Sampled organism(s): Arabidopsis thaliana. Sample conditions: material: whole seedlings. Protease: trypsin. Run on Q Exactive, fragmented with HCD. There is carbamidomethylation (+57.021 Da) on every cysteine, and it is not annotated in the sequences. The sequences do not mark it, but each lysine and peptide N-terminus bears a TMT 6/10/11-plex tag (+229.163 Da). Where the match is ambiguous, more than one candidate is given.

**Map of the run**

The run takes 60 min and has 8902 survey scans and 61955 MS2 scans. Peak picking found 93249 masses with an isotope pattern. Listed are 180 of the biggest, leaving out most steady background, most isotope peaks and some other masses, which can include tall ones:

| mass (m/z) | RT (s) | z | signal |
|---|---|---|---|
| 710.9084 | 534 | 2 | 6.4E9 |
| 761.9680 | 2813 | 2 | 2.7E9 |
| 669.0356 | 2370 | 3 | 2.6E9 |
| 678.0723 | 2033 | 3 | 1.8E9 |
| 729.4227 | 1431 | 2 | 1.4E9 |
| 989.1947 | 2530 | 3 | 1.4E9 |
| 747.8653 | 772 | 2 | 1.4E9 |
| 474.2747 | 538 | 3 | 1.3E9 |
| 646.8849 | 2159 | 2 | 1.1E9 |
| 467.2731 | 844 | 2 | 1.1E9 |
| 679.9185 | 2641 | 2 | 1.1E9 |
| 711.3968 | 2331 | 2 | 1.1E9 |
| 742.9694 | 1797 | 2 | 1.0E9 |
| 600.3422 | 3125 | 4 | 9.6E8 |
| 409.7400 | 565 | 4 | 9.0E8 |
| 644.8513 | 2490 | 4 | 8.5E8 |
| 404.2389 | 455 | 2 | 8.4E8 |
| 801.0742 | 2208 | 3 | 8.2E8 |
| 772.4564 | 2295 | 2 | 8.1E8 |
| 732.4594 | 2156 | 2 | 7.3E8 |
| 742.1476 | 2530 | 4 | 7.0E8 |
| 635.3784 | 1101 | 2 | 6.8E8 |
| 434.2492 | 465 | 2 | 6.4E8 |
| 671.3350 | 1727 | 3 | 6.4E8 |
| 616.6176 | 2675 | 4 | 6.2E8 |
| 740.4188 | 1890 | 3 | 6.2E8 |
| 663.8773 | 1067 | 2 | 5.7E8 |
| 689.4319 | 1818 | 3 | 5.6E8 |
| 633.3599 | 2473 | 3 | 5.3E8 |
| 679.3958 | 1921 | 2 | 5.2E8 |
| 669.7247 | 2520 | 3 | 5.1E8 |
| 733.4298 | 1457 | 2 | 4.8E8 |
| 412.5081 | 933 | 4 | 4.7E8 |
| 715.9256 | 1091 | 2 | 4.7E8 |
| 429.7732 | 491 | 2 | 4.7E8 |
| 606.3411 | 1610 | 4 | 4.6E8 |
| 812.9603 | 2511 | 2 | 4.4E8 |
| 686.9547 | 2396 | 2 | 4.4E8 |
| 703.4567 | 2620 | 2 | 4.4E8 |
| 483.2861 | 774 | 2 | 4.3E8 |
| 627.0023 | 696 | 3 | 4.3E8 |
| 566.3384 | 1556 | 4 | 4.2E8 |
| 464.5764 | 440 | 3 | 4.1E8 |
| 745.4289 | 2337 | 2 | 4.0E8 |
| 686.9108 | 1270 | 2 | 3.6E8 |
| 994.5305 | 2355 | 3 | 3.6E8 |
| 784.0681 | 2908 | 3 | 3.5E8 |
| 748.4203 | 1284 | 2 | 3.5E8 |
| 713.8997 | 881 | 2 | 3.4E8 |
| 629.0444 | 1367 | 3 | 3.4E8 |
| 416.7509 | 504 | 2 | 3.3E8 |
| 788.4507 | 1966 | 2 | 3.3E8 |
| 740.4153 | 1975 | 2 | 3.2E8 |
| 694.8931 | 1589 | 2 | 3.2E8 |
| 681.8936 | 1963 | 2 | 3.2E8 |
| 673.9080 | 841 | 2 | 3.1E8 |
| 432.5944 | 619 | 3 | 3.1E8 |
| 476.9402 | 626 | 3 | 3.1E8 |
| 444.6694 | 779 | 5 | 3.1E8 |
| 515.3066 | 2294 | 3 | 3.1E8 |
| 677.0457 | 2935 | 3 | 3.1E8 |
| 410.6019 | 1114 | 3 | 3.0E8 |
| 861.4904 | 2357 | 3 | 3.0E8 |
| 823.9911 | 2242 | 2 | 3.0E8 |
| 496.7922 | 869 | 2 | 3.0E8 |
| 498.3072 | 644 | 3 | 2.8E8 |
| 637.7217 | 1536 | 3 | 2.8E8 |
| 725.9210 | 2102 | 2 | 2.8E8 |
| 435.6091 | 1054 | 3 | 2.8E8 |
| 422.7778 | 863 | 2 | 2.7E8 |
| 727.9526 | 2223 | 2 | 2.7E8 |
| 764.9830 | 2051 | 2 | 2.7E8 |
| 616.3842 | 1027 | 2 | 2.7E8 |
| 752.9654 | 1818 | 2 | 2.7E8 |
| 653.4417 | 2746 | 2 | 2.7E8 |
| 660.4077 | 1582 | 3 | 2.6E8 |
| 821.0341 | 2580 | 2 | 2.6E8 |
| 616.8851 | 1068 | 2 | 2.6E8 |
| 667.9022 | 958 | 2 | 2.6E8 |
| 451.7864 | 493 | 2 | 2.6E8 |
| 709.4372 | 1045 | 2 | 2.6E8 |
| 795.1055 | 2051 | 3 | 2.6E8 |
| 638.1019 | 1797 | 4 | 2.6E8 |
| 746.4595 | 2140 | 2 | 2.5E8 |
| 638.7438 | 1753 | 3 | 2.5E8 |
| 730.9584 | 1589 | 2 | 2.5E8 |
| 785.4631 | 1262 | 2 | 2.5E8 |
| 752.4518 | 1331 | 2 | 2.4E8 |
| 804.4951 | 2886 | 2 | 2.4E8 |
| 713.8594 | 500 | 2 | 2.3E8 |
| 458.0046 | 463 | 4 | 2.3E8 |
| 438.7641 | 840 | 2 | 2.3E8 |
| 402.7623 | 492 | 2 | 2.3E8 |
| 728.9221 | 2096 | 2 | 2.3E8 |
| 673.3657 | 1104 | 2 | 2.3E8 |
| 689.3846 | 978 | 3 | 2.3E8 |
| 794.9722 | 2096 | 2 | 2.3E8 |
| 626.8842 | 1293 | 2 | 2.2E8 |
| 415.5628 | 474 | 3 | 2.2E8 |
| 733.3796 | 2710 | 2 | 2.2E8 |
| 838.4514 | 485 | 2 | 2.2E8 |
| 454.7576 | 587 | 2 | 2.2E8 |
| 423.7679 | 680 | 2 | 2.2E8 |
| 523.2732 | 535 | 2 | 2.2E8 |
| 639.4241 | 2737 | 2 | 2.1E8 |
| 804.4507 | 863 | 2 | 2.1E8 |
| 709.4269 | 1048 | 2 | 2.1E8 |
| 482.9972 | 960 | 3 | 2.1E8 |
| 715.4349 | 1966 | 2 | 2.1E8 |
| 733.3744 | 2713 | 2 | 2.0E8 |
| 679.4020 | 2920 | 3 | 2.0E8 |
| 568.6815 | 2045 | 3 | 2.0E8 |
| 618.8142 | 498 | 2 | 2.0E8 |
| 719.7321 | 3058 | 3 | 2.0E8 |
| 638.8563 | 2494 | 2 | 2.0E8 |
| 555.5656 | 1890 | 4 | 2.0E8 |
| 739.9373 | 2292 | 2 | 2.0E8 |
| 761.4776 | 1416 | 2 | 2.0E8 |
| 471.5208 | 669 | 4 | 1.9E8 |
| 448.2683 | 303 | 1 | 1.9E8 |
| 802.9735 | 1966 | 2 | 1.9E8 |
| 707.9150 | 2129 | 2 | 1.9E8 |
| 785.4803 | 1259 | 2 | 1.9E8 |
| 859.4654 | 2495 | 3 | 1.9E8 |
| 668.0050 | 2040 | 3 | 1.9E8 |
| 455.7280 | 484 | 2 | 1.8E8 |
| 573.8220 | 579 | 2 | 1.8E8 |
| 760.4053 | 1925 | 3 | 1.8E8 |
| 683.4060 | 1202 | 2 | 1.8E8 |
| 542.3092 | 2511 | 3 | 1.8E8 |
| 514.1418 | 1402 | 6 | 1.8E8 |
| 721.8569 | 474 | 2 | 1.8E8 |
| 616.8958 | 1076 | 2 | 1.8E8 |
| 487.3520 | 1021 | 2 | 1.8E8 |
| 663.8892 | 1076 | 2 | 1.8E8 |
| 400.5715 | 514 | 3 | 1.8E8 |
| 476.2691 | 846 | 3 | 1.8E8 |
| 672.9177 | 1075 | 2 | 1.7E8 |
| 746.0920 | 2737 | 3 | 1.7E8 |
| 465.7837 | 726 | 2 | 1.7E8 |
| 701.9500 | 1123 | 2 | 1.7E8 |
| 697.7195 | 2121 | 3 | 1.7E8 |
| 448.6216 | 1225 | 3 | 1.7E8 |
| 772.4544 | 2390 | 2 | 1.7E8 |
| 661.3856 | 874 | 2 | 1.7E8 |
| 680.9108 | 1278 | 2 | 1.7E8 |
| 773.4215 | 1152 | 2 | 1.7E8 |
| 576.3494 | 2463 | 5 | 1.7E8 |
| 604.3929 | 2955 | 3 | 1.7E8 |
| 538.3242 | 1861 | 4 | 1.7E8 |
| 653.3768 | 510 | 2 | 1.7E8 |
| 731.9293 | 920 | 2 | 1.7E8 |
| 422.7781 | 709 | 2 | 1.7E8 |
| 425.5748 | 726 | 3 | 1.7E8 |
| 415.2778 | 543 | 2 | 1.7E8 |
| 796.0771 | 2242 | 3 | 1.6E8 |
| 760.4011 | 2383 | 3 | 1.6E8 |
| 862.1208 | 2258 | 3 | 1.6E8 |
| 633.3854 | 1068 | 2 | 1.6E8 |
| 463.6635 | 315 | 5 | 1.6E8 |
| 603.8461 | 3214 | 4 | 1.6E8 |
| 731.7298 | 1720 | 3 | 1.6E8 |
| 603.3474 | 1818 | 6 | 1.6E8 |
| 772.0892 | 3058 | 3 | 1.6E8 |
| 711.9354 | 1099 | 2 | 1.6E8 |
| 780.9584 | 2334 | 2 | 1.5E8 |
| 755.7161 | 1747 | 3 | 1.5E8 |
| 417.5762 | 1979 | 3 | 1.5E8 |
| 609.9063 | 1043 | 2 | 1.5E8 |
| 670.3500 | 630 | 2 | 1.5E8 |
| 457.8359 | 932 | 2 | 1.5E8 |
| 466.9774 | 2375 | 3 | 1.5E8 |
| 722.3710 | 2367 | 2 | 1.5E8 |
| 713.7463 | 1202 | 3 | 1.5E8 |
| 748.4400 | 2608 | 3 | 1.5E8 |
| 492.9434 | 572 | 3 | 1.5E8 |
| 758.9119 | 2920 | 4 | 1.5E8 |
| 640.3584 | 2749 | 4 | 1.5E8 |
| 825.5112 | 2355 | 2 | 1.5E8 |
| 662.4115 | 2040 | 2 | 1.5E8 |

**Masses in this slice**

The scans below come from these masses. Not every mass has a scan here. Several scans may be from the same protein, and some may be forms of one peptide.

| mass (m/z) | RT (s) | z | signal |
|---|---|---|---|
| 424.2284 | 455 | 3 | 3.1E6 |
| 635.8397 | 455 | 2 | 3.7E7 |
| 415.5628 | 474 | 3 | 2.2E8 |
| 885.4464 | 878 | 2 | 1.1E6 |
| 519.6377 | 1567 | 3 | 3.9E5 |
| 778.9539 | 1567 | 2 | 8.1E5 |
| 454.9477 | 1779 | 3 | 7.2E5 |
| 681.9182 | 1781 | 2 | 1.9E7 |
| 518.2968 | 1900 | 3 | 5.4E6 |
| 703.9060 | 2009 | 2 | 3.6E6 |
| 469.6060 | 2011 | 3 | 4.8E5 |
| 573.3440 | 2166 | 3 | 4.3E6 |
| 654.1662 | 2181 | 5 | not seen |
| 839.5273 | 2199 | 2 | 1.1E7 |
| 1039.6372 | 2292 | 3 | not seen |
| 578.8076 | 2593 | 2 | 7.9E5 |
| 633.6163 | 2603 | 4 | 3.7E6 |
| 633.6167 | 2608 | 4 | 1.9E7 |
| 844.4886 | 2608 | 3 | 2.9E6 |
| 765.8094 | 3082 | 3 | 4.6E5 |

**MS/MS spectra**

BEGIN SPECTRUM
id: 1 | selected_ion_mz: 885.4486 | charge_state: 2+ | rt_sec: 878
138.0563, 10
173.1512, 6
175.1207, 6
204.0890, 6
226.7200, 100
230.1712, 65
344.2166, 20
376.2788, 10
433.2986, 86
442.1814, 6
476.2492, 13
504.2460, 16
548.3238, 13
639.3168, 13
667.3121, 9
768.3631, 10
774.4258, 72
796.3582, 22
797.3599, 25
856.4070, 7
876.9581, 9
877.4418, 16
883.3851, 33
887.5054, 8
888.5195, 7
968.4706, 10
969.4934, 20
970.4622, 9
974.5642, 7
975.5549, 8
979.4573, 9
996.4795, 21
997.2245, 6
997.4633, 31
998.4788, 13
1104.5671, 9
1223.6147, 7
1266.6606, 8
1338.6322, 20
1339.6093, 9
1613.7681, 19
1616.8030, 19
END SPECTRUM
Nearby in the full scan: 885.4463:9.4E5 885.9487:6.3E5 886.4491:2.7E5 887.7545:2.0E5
Labelled peaks: 433.2986 = y2, 774.4258 = y5, 230.1712 = intact tag, 883.3851 = b5, 796.3582 = b4, 996.4795 = b6, 344.2166 = b1, 504.2460 = b2, 476.2492 = a2, 639.3168 = a3, 548.3238 = y3, 968.4706 = a6, 768.3631 = a4, 376.2788 = y1, 667.3121 = b3, 876.9581 = parent-NH3++, 979.4573 = b6-NH3, 887.5054 = y6, 975.5549 = y7 isotope, 1266.6606 = y9, 888.5195 = y6 isotope, 974.5642 = y7
Peptide matches: {"NCYESLPEDGK": "99%"}

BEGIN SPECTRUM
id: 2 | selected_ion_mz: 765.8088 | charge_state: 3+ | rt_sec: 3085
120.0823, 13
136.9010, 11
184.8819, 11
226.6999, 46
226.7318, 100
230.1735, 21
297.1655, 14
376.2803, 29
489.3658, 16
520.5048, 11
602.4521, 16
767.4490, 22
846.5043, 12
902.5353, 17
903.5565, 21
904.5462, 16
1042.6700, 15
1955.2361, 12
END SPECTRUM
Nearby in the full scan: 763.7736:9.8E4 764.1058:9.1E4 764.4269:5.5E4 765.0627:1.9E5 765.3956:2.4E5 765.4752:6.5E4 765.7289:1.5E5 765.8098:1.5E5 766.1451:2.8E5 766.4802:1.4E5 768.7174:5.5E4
Labelled peaks: none made
Peptide matches: no peptide assigned

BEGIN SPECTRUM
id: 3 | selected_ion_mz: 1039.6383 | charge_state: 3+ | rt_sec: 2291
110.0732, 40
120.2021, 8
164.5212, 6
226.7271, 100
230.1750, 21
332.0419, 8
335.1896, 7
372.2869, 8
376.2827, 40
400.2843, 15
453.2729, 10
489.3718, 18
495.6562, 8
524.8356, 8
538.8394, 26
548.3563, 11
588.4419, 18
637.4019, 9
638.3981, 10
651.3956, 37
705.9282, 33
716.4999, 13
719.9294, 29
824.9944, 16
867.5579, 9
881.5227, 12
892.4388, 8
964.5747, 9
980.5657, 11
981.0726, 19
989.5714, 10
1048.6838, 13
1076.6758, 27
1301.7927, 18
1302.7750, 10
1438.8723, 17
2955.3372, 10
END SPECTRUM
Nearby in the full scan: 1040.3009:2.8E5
Labelled peaks: 376.2827 = y1, 110.0732 = immonium H, 651.3956 = b7++, 719.9294 = b8++, 1076.6758 = b5, 538.8394 = b5++, 230.1750 = intact tag, 981.0726 = b13-NH3++, 1301.7927 = b7, 588.4419 = y3, 489.3718 = y2, 1438.8723 = b8, 824.9944 = b10++, 1048.6838 = a5, 716.4999 = y4, 881.5227 = b11++, 980.5657 = b13-H2O++, 1302.7750 = b7 isotope, 453.2729 = int PLIE, 989.5714 = b13++
Peptide matches: {"KDFNLPQHPLIESVPNLQVIK": "99%"}

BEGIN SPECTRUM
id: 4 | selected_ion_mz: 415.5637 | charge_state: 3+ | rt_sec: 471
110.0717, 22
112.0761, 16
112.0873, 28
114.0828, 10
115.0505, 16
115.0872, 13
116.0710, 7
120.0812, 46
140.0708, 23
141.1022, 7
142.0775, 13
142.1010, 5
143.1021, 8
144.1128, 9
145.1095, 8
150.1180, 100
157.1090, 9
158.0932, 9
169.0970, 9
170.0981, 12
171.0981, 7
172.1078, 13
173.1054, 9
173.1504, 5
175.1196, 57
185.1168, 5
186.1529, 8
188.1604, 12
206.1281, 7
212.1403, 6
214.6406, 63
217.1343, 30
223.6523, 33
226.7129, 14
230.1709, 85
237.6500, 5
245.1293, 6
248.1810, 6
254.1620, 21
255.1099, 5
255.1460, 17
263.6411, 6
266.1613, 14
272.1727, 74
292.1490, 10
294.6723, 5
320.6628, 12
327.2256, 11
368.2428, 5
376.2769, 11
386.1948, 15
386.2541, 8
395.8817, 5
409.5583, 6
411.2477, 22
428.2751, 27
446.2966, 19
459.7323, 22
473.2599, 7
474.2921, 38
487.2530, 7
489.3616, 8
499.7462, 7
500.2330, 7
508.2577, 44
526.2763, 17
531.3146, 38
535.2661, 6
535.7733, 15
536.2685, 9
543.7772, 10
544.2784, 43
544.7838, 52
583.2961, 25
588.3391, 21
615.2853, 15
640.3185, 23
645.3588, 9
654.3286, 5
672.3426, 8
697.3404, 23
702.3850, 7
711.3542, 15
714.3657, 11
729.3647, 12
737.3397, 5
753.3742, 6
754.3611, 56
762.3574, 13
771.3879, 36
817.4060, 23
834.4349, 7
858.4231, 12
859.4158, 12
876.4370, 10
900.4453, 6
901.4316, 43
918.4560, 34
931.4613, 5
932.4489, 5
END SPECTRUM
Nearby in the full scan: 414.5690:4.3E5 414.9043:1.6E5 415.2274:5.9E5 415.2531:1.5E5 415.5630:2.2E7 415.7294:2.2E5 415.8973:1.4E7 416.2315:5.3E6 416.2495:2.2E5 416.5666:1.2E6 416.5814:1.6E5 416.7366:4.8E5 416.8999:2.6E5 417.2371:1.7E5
Labelled peaks: 230.1709 = intact tag, 272.1727 = y2, 214.6406 = y3++, 175.1196 = y1, 754.3611 = y8-NH3, 120.0812 = immonium F, 901.4316 = y9-NH3, 531.3146 = b3, 474.2921 = b2, 771.3879 = y8, 918.4560 = y9, 112.0873 = immonium R-NH3, 428.2751 = y3, 583.2961 = y5-NH3, 817.4060 = b7, 640.3185 = y6-NH3, 697.3404 = y7-NH3, 459.7323 = y9++, 411.2477 = y3-NH3, 254.1620 = y2-H2O, 588.3391 = b4, 446.2966 = a2, 526.2763 = y4-NH3, 255.1460 = y2-NH3, 115.0505 = int GG, 386.1948 = y8++, 320.6628 = y6-NH3++, 327.2256 = b1, 714.3657 = y7, 292.1490 = y5-NH3++, 645.3588 = b5, 158.0932 = y1-NH3, 157.1090 = y1-H2O, 487.2530 = b8++, 702.3850 = b6, 206.1281 = y3-NH3++, 900.4453 = y9-H2O, 263.6411 = y4-NH3++, 409.5583 = parent-H2O+++, 753.3742 = y8-H2O
Peptide matches: {"PFGGGGDRPR": "90%"}

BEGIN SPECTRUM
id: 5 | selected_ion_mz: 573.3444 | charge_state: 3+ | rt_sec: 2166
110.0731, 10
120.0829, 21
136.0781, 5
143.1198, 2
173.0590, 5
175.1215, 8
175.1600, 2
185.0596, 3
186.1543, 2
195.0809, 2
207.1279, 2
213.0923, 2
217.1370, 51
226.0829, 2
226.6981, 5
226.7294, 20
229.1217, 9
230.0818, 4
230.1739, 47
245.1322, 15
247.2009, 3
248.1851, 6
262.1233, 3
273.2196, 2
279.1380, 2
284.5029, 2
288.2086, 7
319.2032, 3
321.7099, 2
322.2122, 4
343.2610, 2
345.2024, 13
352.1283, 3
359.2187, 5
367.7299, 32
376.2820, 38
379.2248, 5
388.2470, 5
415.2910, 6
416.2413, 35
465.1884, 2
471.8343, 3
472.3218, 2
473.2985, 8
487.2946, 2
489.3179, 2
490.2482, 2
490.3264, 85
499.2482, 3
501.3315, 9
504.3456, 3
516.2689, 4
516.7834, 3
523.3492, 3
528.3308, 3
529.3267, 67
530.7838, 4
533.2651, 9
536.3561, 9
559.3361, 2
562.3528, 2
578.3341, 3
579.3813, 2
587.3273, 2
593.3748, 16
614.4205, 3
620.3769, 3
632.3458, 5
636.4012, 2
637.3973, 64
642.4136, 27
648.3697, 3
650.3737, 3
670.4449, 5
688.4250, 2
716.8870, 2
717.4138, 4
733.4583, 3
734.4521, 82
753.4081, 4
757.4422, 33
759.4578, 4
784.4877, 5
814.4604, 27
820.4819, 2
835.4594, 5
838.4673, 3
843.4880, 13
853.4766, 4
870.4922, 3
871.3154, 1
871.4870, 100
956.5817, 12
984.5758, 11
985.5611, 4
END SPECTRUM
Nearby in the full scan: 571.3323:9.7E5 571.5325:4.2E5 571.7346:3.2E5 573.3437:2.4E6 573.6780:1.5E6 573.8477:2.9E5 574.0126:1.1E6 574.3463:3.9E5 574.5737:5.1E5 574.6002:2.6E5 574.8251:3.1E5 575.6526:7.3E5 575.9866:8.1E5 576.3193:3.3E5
Labelled peaks: 871.4870 = b7, 490.3264 = y2, 734.4521 = y4, 529.3267 = b3, 637.3973 = y3, 217.1370 = int PF-CO, 230.1739 = intact tag, 376.2820 = y1, 416.2413 = b2, 757.4422 = b5, 367.7299 = y4++, 642.4136 = b4, 814.4604 = b6, 120.0829 = immonium F, 245.1322 = int PF, 843.4880 = a7, 345.2024 = b1, 956.5817 = a8, 984.5758 = b8, 229.1217 = int LD, 501.3315 = a3, 473.2985 = y2-NH3, 173.0590 = int DG, 359.2187 = y4-NH3++, 388.2470 = a2, 853.4766 = b7-H2O, 230.0818 = int DGG, 614.4205 = a4, 620.3769 = y3-NH3, 319.2032 = y3++, 262.1233 = int FN, 472.3218 = y2-H2O
Peptide matches: {"DAILDGGIPFNK": "99%"}

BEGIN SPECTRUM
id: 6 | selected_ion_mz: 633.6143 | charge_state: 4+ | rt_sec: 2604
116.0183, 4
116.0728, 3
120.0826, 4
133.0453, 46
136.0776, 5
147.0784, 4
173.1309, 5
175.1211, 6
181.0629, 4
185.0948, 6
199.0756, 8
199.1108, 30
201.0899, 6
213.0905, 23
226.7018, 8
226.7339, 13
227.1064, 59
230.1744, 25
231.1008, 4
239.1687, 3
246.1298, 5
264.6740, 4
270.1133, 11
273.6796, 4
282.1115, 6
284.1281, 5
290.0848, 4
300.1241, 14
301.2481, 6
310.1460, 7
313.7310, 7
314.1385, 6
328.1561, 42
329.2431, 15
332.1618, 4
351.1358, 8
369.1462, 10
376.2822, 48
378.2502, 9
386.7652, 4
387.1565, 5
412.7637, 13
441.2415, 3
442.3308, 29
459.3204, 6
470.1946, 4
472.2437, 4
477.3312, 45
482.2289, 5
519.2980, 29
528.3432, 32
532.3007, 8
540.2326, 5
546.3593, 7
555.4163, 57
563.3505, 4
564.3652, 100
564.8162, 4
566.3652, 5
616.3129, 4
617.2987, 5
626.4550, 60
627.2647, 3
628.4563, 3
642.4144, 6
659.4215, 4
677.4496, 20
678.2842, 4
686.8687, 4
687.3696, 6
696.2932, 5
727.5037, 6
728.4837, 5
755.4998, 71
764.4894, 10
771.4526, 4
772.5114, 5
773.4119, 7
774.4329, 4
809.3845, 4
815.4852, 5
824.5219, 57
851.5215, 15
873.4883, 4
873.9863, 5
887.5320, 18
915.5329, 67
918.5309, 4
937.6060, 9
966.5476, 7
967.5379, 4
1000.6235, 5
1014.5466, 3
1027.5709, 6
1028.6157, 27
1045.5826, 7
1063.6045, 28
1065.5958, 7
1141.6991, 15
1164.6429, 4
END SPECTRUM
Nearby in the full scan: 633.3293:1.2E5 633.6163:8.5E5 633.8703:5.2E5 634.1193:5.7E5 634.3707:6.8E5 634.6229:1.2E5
Labelled peaks: 564.3652 = y3, 755.4998 = b5, 915.5329 = b6, 626.4550 = b4, 227.1064 = int PE, 555.4163 = b3, 376.2822 = y1, 133.0453 = immonium C(cam), 477.3312 = y2, 328.1561 = int PET, 199.1108 = int TP, 442.3308 = b2, 1063.6045 = y8, 1028.6157 = b7, 230.1744 = intact tag, 213.0905 = int PD, 677.4496 = y4, 887.5320 = a6, 1141.6991 = b8, 851.5215 = y6, 329.2431 = b1, 300.1241 = int PDS, 764.4894 = y5, 532.3007 = y8++, 546.3593 = y3-H2O, 310.1460 = int PET-H2O, 966.5476 = y7, 1045.5826 = y17++, 185.0948 = int PD-CO, 459.3204 = y2-H2O, 282.1115 = int PDS-H2O, 727.5037 = a5, 201.0899 = int AE, 314.1385 = int TPD, 301.2481 = a1, 687.3696 = y11-NH3++, 540.2326 = int PETPD, 387.1565 = int PDSS, 1000.6235 = a7, 231.1008 = int ET, 686.8687 = y11-H2O++, 1164.6429 = y9, 967.5379 = y7 isotope, 273.6796 = y3-H2O++, 290.0848 = int EC, 441.2415 = int LPET, 627.2647 = int PETPDS, 239.1687 = y2++
Peptide matches: {"VILAECILPETPDSSLSTK": "99%"}

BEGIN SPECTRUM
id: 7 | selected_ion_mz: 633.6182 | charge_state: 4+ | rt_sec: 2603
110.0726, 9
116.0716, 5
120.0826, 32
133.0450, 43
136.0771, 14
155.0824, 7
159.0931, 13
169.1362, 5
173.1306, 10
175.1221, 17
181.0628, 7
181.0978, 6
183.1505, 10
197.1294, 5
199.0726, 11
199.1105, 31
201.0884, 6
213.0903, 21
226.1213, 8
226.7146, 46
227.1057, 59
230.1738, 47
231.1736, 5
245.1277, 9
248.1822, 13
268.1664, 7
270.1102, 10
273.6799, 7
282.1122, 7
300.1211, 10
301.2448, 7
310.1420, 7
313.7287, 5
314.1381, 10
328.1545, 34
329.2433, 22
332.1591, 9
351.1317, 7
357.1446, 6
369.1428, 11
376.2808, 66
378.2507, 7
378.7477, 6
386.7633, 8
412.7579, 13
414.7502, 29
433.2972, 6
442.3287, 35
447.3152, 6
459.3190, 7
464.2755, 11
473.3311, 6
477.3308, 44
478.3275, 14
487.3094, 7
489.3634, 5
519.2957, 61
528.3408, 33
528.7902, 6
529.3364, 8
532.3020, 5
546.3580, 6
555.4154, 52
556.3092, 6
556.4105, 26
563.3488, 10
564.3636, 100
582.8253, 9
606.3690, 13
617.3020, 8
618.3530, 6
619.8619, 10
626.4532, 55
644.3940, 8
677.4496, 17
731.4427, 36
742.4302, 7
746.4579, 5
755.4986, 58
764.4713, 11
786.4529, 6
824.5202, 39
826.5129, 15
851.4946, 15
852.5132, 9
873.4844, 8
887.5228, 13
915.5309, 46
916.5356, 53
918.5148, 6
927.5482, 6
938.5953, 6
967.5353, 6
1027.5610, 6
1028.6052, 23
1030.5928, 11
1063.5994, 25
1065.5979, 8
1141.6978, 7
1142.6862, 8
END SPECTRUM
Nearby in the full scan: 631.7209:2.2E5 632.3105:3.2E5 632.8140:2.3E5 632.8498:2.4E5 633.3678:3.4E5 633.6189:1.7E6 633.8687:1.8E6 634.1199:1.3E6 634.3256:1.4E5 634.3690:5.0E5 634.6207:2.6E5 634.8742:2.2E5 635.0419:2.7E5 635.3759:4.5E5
The same precursor as scan 6 and at about the same time. The peaks in common include that scan's b6, b8, y1, y2, y3, y4, y8 and y8++.
Labelled peaks: 564.3636 = y3, 376.2808 = y1, 755.4986 = b5, 626.4532 = b4, 916.5356 = b6 isotope, 555.4154 = b3, 230.1738 = intact tag, 915.5309 = b6, 477.3308 = y2, 133.0450 = immonium C(cam), 442.3287 = b2, 328.1545 = int PET, 556.4105 = b3 isotope, 1063.5994 = y8, 329.2433 = b1, 677.4496 = y4, 478.3275 = y2 isotope, 887.5228 = a6, 300.1211 = int PDS, 314.1381 = int TPD, 582.8253 = y9++, 1142.6862 = b8 isotope, 310.1420 = int PET-H2O, 1141.6978 = b8, 459.3190 = y2-H2O, 301.2448 = a1, 273.6799 = y3-H2O++, 282.1122 = int PDS-H2O, 546.3580 = y3-H2O, 532.3020 = y8++, 231.1736 = intact tag isotope
Peptide matches: {"VILAECILPETPDSSLSTK": "99%"}

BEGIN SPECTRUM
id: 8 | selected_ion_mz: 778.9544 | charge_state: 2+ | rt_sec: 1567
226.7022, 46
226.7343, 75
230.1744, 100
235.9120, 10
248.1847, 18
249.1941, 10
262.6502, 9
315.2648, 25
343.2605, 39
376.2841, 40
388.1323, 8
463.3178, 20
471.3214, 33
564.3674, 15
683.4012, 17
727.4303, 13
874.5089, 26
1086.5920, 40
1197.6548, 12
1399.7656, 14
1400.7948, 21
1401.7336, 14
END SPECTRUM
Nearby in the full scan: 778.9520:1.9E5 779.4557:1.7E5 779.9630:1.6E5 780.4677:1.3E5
Labelled peaks: 230.1744 = intact tag, 1086.5920 = y7, 376.2841 = y1, 343.2605 = b1, 471.3214 = b2, 874.5089 = y5, 315.2648 = a1, 463.3178 = y2, 683.4012 = b4, 564.3674 = y3, 727.4303 = y4
Peptide matches: {"IQPDFYTSK": "99%"}

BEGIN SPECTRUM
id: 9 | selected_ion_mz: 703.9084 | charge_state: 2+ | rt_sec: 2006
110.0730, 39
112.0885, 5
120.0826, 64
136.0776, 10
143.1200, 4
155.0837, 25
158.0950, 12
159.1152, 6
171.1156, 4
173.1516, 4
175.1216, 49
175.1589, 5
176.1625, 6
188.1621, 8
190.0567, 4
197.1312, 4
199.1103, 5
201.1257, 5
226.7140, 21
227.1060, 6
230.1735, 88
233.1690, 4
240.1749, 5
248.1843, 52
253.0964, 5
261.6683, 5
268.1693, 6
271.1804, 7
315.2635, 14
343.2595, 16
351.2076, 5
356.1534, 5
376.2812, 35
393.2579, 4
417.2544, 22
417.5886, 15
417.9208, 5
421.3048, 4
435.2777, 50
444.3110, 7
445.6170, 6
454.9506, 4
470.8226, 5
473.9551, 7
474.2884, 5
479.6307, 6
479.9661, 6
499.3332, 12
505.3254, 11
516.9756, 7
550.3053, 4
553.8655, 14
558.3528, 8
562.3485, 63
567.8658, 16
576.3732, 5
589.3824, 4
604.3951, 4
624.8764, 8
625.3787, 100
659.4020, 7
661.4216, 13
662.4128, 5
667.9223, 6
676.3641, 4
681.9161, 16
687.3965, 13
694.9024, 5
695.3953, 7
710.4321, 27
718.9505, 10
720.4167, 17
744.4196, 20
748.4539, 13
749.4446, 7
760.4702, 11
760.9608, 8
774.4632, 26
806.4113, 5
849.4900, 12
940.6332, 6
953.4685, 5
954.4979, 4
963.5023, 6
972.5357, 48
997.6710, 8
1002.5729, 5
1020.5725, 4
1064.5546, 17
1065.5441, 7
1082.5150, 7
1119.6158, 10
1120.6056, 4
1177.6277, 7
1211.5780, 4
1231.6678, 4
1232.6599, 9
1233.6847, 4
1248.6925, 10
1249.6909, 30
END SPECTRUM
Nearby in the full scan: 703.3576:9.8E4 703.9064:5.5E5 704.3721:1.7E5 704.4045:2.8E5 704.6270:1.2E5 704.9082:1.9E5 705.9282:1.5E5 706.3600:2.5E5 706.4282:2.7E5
Labelled peaks: 230.1735 = intact tag, 120.0826 = immonium F, 435.2777 = y3, 175.1216 = y1, 972.5357 = b7, 744.4196 = b5, 1064.5546 = y9, 720.4167 = y6, 343.2595 = b1, 315.2635 = a1, 687.3965 = b4, 158.0950 = y1-NH3, 1119.6158 = b8, 558.3528 = b3, 1065.5441 = y9 isotope, 444.3110 = b2, 271.1804 = y2-NH3, 659.4020 = a4, 695.3953 = parent-NH3++, 963.5023 = y8, 112.0885 = immonium R-NH3, 694.9024 = parent-H2O++, 1120.6056 = b8 isotope, 550.3053 = y4
Peptide matches: {"LTNEGIDFLR": "99%"}

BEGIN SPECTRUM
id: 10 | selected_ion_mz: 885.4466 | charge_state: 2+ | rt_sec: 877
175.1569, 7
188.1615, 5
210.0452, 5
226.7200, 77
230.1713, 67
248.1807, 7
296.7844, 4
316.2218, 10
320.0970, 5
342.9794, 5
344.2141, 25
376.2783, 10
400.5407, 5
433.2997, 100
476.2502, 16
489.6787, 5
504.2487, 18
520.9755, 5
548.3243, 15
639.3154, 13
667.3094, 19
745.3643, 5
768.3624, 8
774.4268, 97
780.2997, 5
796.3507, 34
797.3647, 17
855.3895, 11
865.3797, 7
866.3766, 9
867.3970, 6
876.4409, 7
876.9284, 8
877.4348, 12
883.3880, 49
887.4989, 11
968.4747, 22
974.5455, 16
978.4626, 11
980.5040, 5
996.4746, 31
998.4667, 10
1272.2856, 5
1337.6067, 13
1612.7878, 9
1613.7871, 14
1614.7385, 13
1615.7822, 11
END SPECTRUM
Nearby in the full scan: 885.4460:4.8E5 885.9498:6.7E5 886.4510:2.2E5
Same precursor as scan 1 and at about the same time. Shared peaks include scan 1's b5, b6, y1, y2, y3, y5, y6 and y7.
Labelled peaks: 433.2997 = y2, 774.4268 = y5, 230.1713 = intact tag, 883.3880 = b5, 796.3507 = b4, 996.4746 = b6, 344.2141 = b1, 968.4747 = a6, 667.3094 = b3, 504.2487 = b2, 797.3647 = b4 isotope, 476.2502 = a2, 974.5455 = y7, 548.3243 = y3, 1337.6067 = b9, 639.3154 = a3, 877.4348 = parent-NH3++ isotope, 855.3895 = a5, 978.4626 = b6-H2O, 887.4989 = y6, 376.2783 = y1, 316.2218 = a1, 866.3766 = b5-NH3, 768.3624 = a4, 876.9284 = parent-NH3++, 876.4409 = parent-H2O++, 865.3797 = b5-H2O
Peptide matches: {"NCYESLPEDGK": "99%"}

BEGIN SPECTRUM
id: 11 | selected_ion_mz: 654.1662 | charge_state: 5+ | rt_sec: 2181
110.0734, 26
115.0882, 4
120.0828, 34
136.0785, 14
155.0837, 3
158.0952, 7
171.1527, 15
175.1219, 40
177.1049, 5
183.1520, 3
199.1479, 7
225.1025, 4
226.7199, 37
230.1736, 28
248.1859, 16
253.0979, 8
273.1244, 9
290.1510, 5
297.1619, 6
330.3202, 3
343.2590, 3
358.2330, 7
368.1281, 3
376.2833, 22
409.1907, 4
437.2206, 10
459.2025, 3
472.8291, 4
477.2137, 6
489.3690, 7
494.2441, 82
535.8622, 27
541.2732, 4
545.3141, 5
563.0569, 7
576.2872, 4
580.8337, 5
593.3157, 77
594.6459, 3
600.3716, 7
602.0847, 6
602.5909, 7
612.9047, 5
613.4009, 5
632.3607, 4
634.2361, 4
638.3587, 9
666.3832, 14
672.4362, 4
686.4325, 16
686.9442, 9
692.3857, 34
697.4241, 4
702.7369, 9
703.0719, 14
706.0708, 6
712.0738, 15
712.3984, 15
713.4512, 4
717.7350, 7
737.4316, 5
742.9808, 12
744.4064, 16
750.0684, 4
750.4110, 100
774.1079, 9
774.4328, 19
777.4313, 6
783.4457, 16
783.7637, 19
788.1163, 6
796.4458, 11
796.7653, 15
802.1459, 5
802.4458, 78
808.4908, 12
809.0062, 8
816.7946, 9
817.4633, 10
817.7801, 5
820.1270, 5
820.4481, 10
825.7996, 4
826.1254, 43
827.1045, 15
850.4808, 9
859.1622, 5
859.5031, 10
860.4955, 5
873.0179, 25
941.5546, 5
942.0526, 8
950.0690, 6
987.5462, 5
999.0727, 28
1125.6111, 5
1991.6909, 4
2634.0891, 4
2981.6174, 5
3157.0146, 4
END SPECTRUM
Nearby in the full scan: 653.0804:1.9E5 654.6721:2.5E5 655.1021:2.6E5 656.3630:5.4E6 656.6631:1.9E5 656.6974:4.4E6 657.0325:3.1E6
Labelled peaks: 750.4110 = b15+++, 494.2441 = y4, 802.4458 = b17+++, 593.3157 = y5, 826.1254 = b18+++, 175.1219 = y1, 692.3857 = y6, 120.0828 = immonium F, 999.0727 = b13++, 230.1736 = intact tag, 535.8622 = b5++, 110.0734 = immonium H, 873.0179 = b11++, 774.4328 = y7-NH3, 686.4325 = b8++, 783.4457 = b16+++, 712.0738 = b14+++, 712.3984 = b14+++ isotope, 171.1527 = int VV-CO, 666.3832 = b13+++, 808.4908 = b10++, 742.9808 = b9++, 817.4633 = parent++++, 859.5031 = b19+++ isotope, 437.2206 = y3, 686.9442 = b8++ isotope, 273.1244 = y2-NH3, 809.0062 = b10++ isotope, 253.0979 = int HD, 942.0526 = b12++ isotope, 358.2330 = b1, 600.3716 = b3, 158.0952 = y1-NH3, 199.1479 = int VV, 297.1619 = y5++, 477.2137 = y4-NH3, 859.1622 = b19+++, 941.5546 = b12++, 613.4009 = b7++ isotope, 290.1510 = y2, 612.9047 = b7++, 225.1025 = int HD-CO, 713.4512 = b4, 409.1907 = int HDVG, 576.2872 = y5-NH3, 155.0837 = int PG, 368.1281 = int DHD
Peptide matches: {"QIELKPGFLMEHDHDVGAVVVGFDR": "99%"}

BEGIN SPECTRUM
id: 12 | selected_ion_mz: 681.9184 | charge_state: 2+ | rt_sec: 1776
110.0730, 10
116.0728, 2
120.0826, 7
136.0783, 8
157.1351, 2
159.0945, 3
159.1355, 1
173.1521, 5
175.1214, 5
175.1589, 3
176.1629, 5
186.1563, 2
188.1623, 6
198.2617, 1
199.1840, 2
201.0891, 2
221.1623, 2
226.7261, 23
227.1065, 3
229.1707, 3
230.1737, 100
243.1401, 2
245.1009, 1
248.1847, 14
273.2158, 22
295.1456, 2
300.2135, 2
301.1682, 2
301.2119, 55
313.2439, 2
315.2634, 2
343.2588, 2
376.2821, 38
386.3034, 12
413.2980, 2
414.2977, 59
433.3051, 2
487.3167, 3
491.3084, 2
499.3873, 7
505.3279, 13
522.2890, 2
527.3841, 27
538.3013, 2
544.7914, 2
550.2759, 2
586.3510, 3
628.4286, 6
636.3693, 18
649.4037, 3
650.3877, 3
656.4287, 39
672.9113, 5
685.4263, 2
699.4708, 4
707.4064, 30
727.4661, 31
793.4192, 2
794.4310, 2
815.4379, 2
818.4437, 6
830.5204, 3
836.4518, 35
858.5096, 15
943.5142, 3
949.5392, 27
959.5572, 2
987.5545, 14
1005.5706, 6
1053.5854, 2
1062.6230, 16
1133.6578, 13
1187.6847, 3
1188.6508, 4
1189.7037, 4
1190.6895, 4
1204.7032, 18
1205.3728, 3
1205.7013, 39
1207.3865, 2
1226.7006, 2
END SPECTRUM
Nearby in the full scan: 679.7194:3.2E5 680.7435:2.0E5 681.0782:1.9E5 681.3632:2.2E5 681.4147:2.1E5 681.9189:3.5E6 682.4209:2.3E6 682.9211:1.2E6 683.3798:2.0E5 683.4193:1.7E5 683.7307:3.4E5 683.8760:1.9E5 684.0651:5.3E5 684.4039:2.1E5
Labelled peaks: 230.1737 = intact tag, 414.2977 = b2, 301.2119 = b1, 656.4287 = b4, 376.2821 = y1, 836.4518 = y5, 727.4661 = b5, 707.4064 = y4, 527.3841 = b3, 949.5392 = y6, 273.2158 = a1, 636.3693 = y3, 1062.6230 = y7, 858.5096 = b6, 987.5545 = b7, 505.3279 = y2, 386.3034 = a2, 499.3873 = a3, 818.4437 = y5-H2O, 628.4286 = a4, 672.9113 = parent-H2O++, 699.4708 = a5, 830.5204 = a6, 487.3167 = y2-H2O, 201.0891 = int EA, 959.5572 = a7, 243.1401 = int IE
Peptide matches: {"ALIEAMEK": "99%"}

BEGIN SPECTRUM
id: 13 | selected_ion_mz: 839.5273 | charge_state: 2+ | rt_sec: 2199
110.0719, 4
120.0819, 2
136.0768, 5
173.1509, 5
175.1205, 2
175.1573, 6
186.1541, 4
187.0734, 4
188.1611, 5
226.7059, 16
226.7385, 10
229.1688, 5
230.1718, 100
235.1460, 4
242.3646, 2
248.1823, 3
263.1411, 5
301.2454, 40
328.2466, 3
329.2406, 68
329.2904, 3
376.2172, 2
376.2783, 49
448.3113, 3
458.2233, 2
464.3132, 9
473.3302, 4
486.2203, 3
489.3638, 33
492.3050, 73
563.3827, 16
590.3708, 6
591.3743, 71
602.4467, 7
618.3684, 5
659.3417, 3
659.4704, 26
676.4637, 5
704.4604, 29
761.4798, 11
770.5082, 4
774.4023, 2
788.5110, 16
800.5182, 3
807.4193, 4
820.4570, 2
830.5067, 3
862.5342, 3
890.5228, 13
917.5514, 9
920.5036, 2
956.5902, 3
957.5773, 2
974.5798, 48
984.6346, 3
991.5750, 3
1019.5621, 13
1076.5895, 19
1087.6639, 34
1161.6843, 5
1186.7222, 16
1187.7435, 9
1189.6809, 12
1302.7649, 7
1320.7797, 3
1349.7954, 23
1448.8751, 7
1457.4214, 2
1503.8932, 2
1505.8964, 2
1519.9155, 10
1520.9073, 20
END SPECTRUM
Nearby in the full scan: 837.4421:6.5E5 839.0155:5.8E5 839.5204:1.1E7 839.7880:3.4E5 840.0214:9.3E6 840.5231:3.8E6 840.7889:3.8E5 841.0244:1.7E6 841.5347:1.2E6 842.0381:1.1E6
Labelled peaks: 230.1718 = intact tag, 492.3050 = b2, 591.3743 = b3, 329.2406 = b1, 376.2783 = y1, 974.5798 = y7, 301.2454 = a1, 1087.6639 = y8, 489.3638 = y2, 704.4604 = b4, 659.4704 = y4, 1349.7954 = y10, 1076.5895 = b8, 563.3827 = a3, 1186.7222 = y9, 788.5110 = y5, 890.5228 = b6, 1019.5621 = b7, 1189.6809 = b9, 761.4798 = b5, 917.5514 = y6, 464.3132 = a2, 1187.7435 = y9 isotope, 602.4467 = y3, 1302.7649 = b10, 1161.6843 = a9, 136.0768 = immonium Y, 676.4637 = a4, 263.1411 = int YV, 235.1460 = int YV-CO, 187.0734 = int GE, 770.5082 = y5-H2O, 862.5342 = a6, 830.5067 = parent-H2O++, 991.5750 = a7
Peptide matches: {"VYVIGEEGILK": "99%"}

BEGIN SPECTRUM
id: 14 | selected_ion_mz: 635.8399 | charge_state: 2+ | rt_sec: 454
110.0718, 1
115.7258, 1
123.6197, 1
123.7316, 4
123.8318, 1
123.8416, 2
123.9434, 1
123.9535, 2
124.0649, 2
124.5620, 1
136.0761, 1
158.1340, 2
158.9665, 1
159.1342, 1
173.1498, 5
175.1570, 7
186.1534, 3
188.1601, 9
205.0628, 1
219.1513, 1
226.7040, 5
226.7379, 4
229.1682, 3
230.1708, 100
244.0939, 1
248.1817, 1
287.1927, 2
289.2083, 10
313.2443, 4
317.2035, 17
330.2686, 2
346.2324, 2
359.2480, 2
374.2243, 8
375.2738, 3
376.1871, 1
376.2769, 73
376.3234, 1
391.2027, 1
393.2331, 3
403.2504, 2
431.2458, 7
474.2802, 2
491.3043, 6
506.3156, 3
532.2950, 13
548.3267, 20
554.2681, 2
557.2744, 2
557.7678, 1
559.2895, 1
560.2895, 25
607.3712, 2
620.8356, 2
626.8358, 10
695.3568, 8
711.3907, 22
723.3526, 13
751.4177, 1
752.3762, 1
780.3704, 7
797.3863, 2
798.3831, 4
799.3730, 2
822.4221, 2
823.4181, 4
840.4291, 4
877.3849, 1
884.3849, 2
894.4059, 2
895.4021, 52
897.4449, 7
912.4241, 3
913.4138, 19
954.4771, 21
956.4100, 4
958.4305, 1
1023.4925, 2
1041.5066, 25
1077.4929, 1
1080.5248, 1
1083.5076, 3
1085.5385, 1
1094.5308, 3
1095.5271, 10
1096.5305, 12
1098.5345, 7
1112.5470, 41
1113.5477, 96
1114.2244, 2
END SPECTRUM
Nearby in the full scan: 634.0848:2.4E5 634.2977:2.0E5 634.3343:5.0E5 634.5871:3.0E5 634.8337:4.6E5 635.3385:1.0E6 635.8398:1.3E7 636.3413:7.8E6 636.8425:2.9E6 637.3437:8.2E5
Labelled peaks: 230.1708 = intact tag, 376.2769 = y1, 895.4021 = b7, 560.2895 = b4, 711.3907 = y4, 954.4771 = y7, 548.3267 = y3, 317.2035 = b1, 532.2950 = a4, 723.3526 = b5, 626.8358 = parent-H2O++, 289.2083 = a1, 695.3568 = a5, 374.2243 = b2, 780.3704 = b6, 431.2458 = b3, 491.3043 = y2, 840.4291 = y5, 403.2504 = a3, 474.2802 = y2-NH3, 346.2324 = a2, 359.2480 = y1-NH3, 822.4221 = y5-H2O, 136.0761 = immonium Y, 877.3849 = b7-H2O, 244.0939 = int GGE, 752.3762 = a6
Peptide matches: {"SGGEYGDK": "90%"}

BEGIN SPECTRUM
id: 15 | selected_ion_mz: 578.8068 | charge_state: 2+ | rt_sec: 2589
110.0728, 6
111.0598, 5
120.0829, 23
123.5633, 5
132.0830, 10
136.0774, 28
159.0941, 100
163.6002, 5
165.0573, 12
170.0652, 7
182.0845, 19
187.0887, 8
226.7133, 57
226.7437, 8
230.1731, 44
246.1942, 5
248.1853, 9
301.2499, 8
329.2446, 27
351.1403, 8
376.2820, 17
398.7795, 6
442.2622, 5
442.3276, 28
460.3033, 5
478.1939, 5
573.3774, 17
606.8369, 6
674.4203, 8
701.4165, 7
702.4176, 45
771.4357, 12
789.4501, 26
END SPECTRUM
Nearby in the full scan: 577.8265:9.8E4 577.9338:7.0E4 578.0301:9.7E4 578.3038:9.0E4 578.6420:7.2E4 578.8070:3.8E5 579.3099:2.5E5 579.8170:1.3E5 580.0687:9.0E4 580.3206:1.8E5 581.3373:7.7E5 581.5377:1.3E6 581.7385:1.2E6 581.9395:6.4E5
Labelled peaks: 159.0941 = immonium W, 702.4176 = b4, 230.1731 = intact tag, 136.0774 = immonium Y, 442.3276 = b2, 329.2446 = b1, 789.4501 = b5, 182.0845 = y1, 573.3774 = b3, 771.4357 = b5-H2O, 674.4203 = a4, 301.2499 = a1
Peptide matches: {"VLMESWY": "99%"}

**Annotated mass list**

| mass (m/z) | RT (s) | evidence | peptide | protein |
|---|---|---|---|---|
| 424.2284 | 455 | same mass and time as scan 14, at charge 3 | SGGEYGDK | RPS10B |
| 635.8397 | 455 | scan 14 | SGGEYGDK | RPS10B |
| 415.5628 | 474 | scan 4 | PFGGGGDRPR | RPS10B |
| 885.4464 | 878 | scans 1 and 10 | NCYESLPEDGK | OMT1 |
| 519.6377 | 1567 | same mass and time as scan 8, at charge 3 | IQPDFYTSK | PGLP1B |
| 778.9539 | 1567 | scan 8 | IQPDFYTSK | PGLP1B |
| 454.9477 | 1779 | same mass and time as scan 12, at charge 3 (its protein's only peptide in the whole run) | ALIEAMEK | RPL14B (rests on one peptide) |
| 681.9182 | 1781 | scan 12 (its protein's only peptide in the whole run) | ALIEAMEK | RPL14B (rests on one peptide) |
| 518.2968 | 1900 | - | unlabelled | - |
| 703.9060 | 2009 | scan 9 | LTNEGIDFLR | RPS10B |
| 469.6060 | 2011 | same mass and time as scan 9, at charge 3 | LTNEGIDFLR | RPS10B |
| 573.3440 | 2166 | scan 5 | DAILDGGIPFNK | OMT1 |
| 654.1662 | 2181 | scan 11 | QIELKPGFLMEHDHDVGAVVVGFDR | PGLP1B (or a close relative) |
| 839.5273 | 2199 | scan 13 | VYVIGEEGILK | PGLP1B (or a close relative) |
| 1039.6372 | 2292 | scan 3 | KDFNLPQHPLIESVPNLQVIK | RPS10B |
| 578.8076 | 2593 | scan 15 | VLMESWY | OMT1 |
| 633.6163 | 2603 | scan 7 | VILAECILPETPDSSLSTK | OMT1 |
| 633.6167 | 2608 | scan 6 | VILAECILPETPDSSLSTK | OMT1 |
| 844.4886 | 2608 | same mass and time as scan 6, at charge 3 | VILAECILPETPDSSLSTK | OMT1 |
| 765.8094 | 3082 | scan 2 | unlabelled | - |

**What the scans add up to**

- Scans 1, 5, 6, 7, 10 and 15: 4 peptides of Flavone 3'-O-methyltransferase 1 (OMT1, Q9FK25). These scans cover residues 133-139, 143-154 and 280-309 of its 363 residues.
- Scans 3, 4, 9 and 14: 4 peptides of Small ribosomal subunit protein eS10y (RPS10B, Q9FFS8). These scans cover residues 25-45, 69-78, 102-111 and 134-141 of its 180 residues.
- Scans 8, 11 and 13: 3 peptides of Phosphoglycolate phosphatase 1B, chloroplastic (PGLP1B, P0DKC4). These scans cover residues 166-176, 195-219 and 342-350 of its 362 residues. 2 of the peptides could also come from a close relative.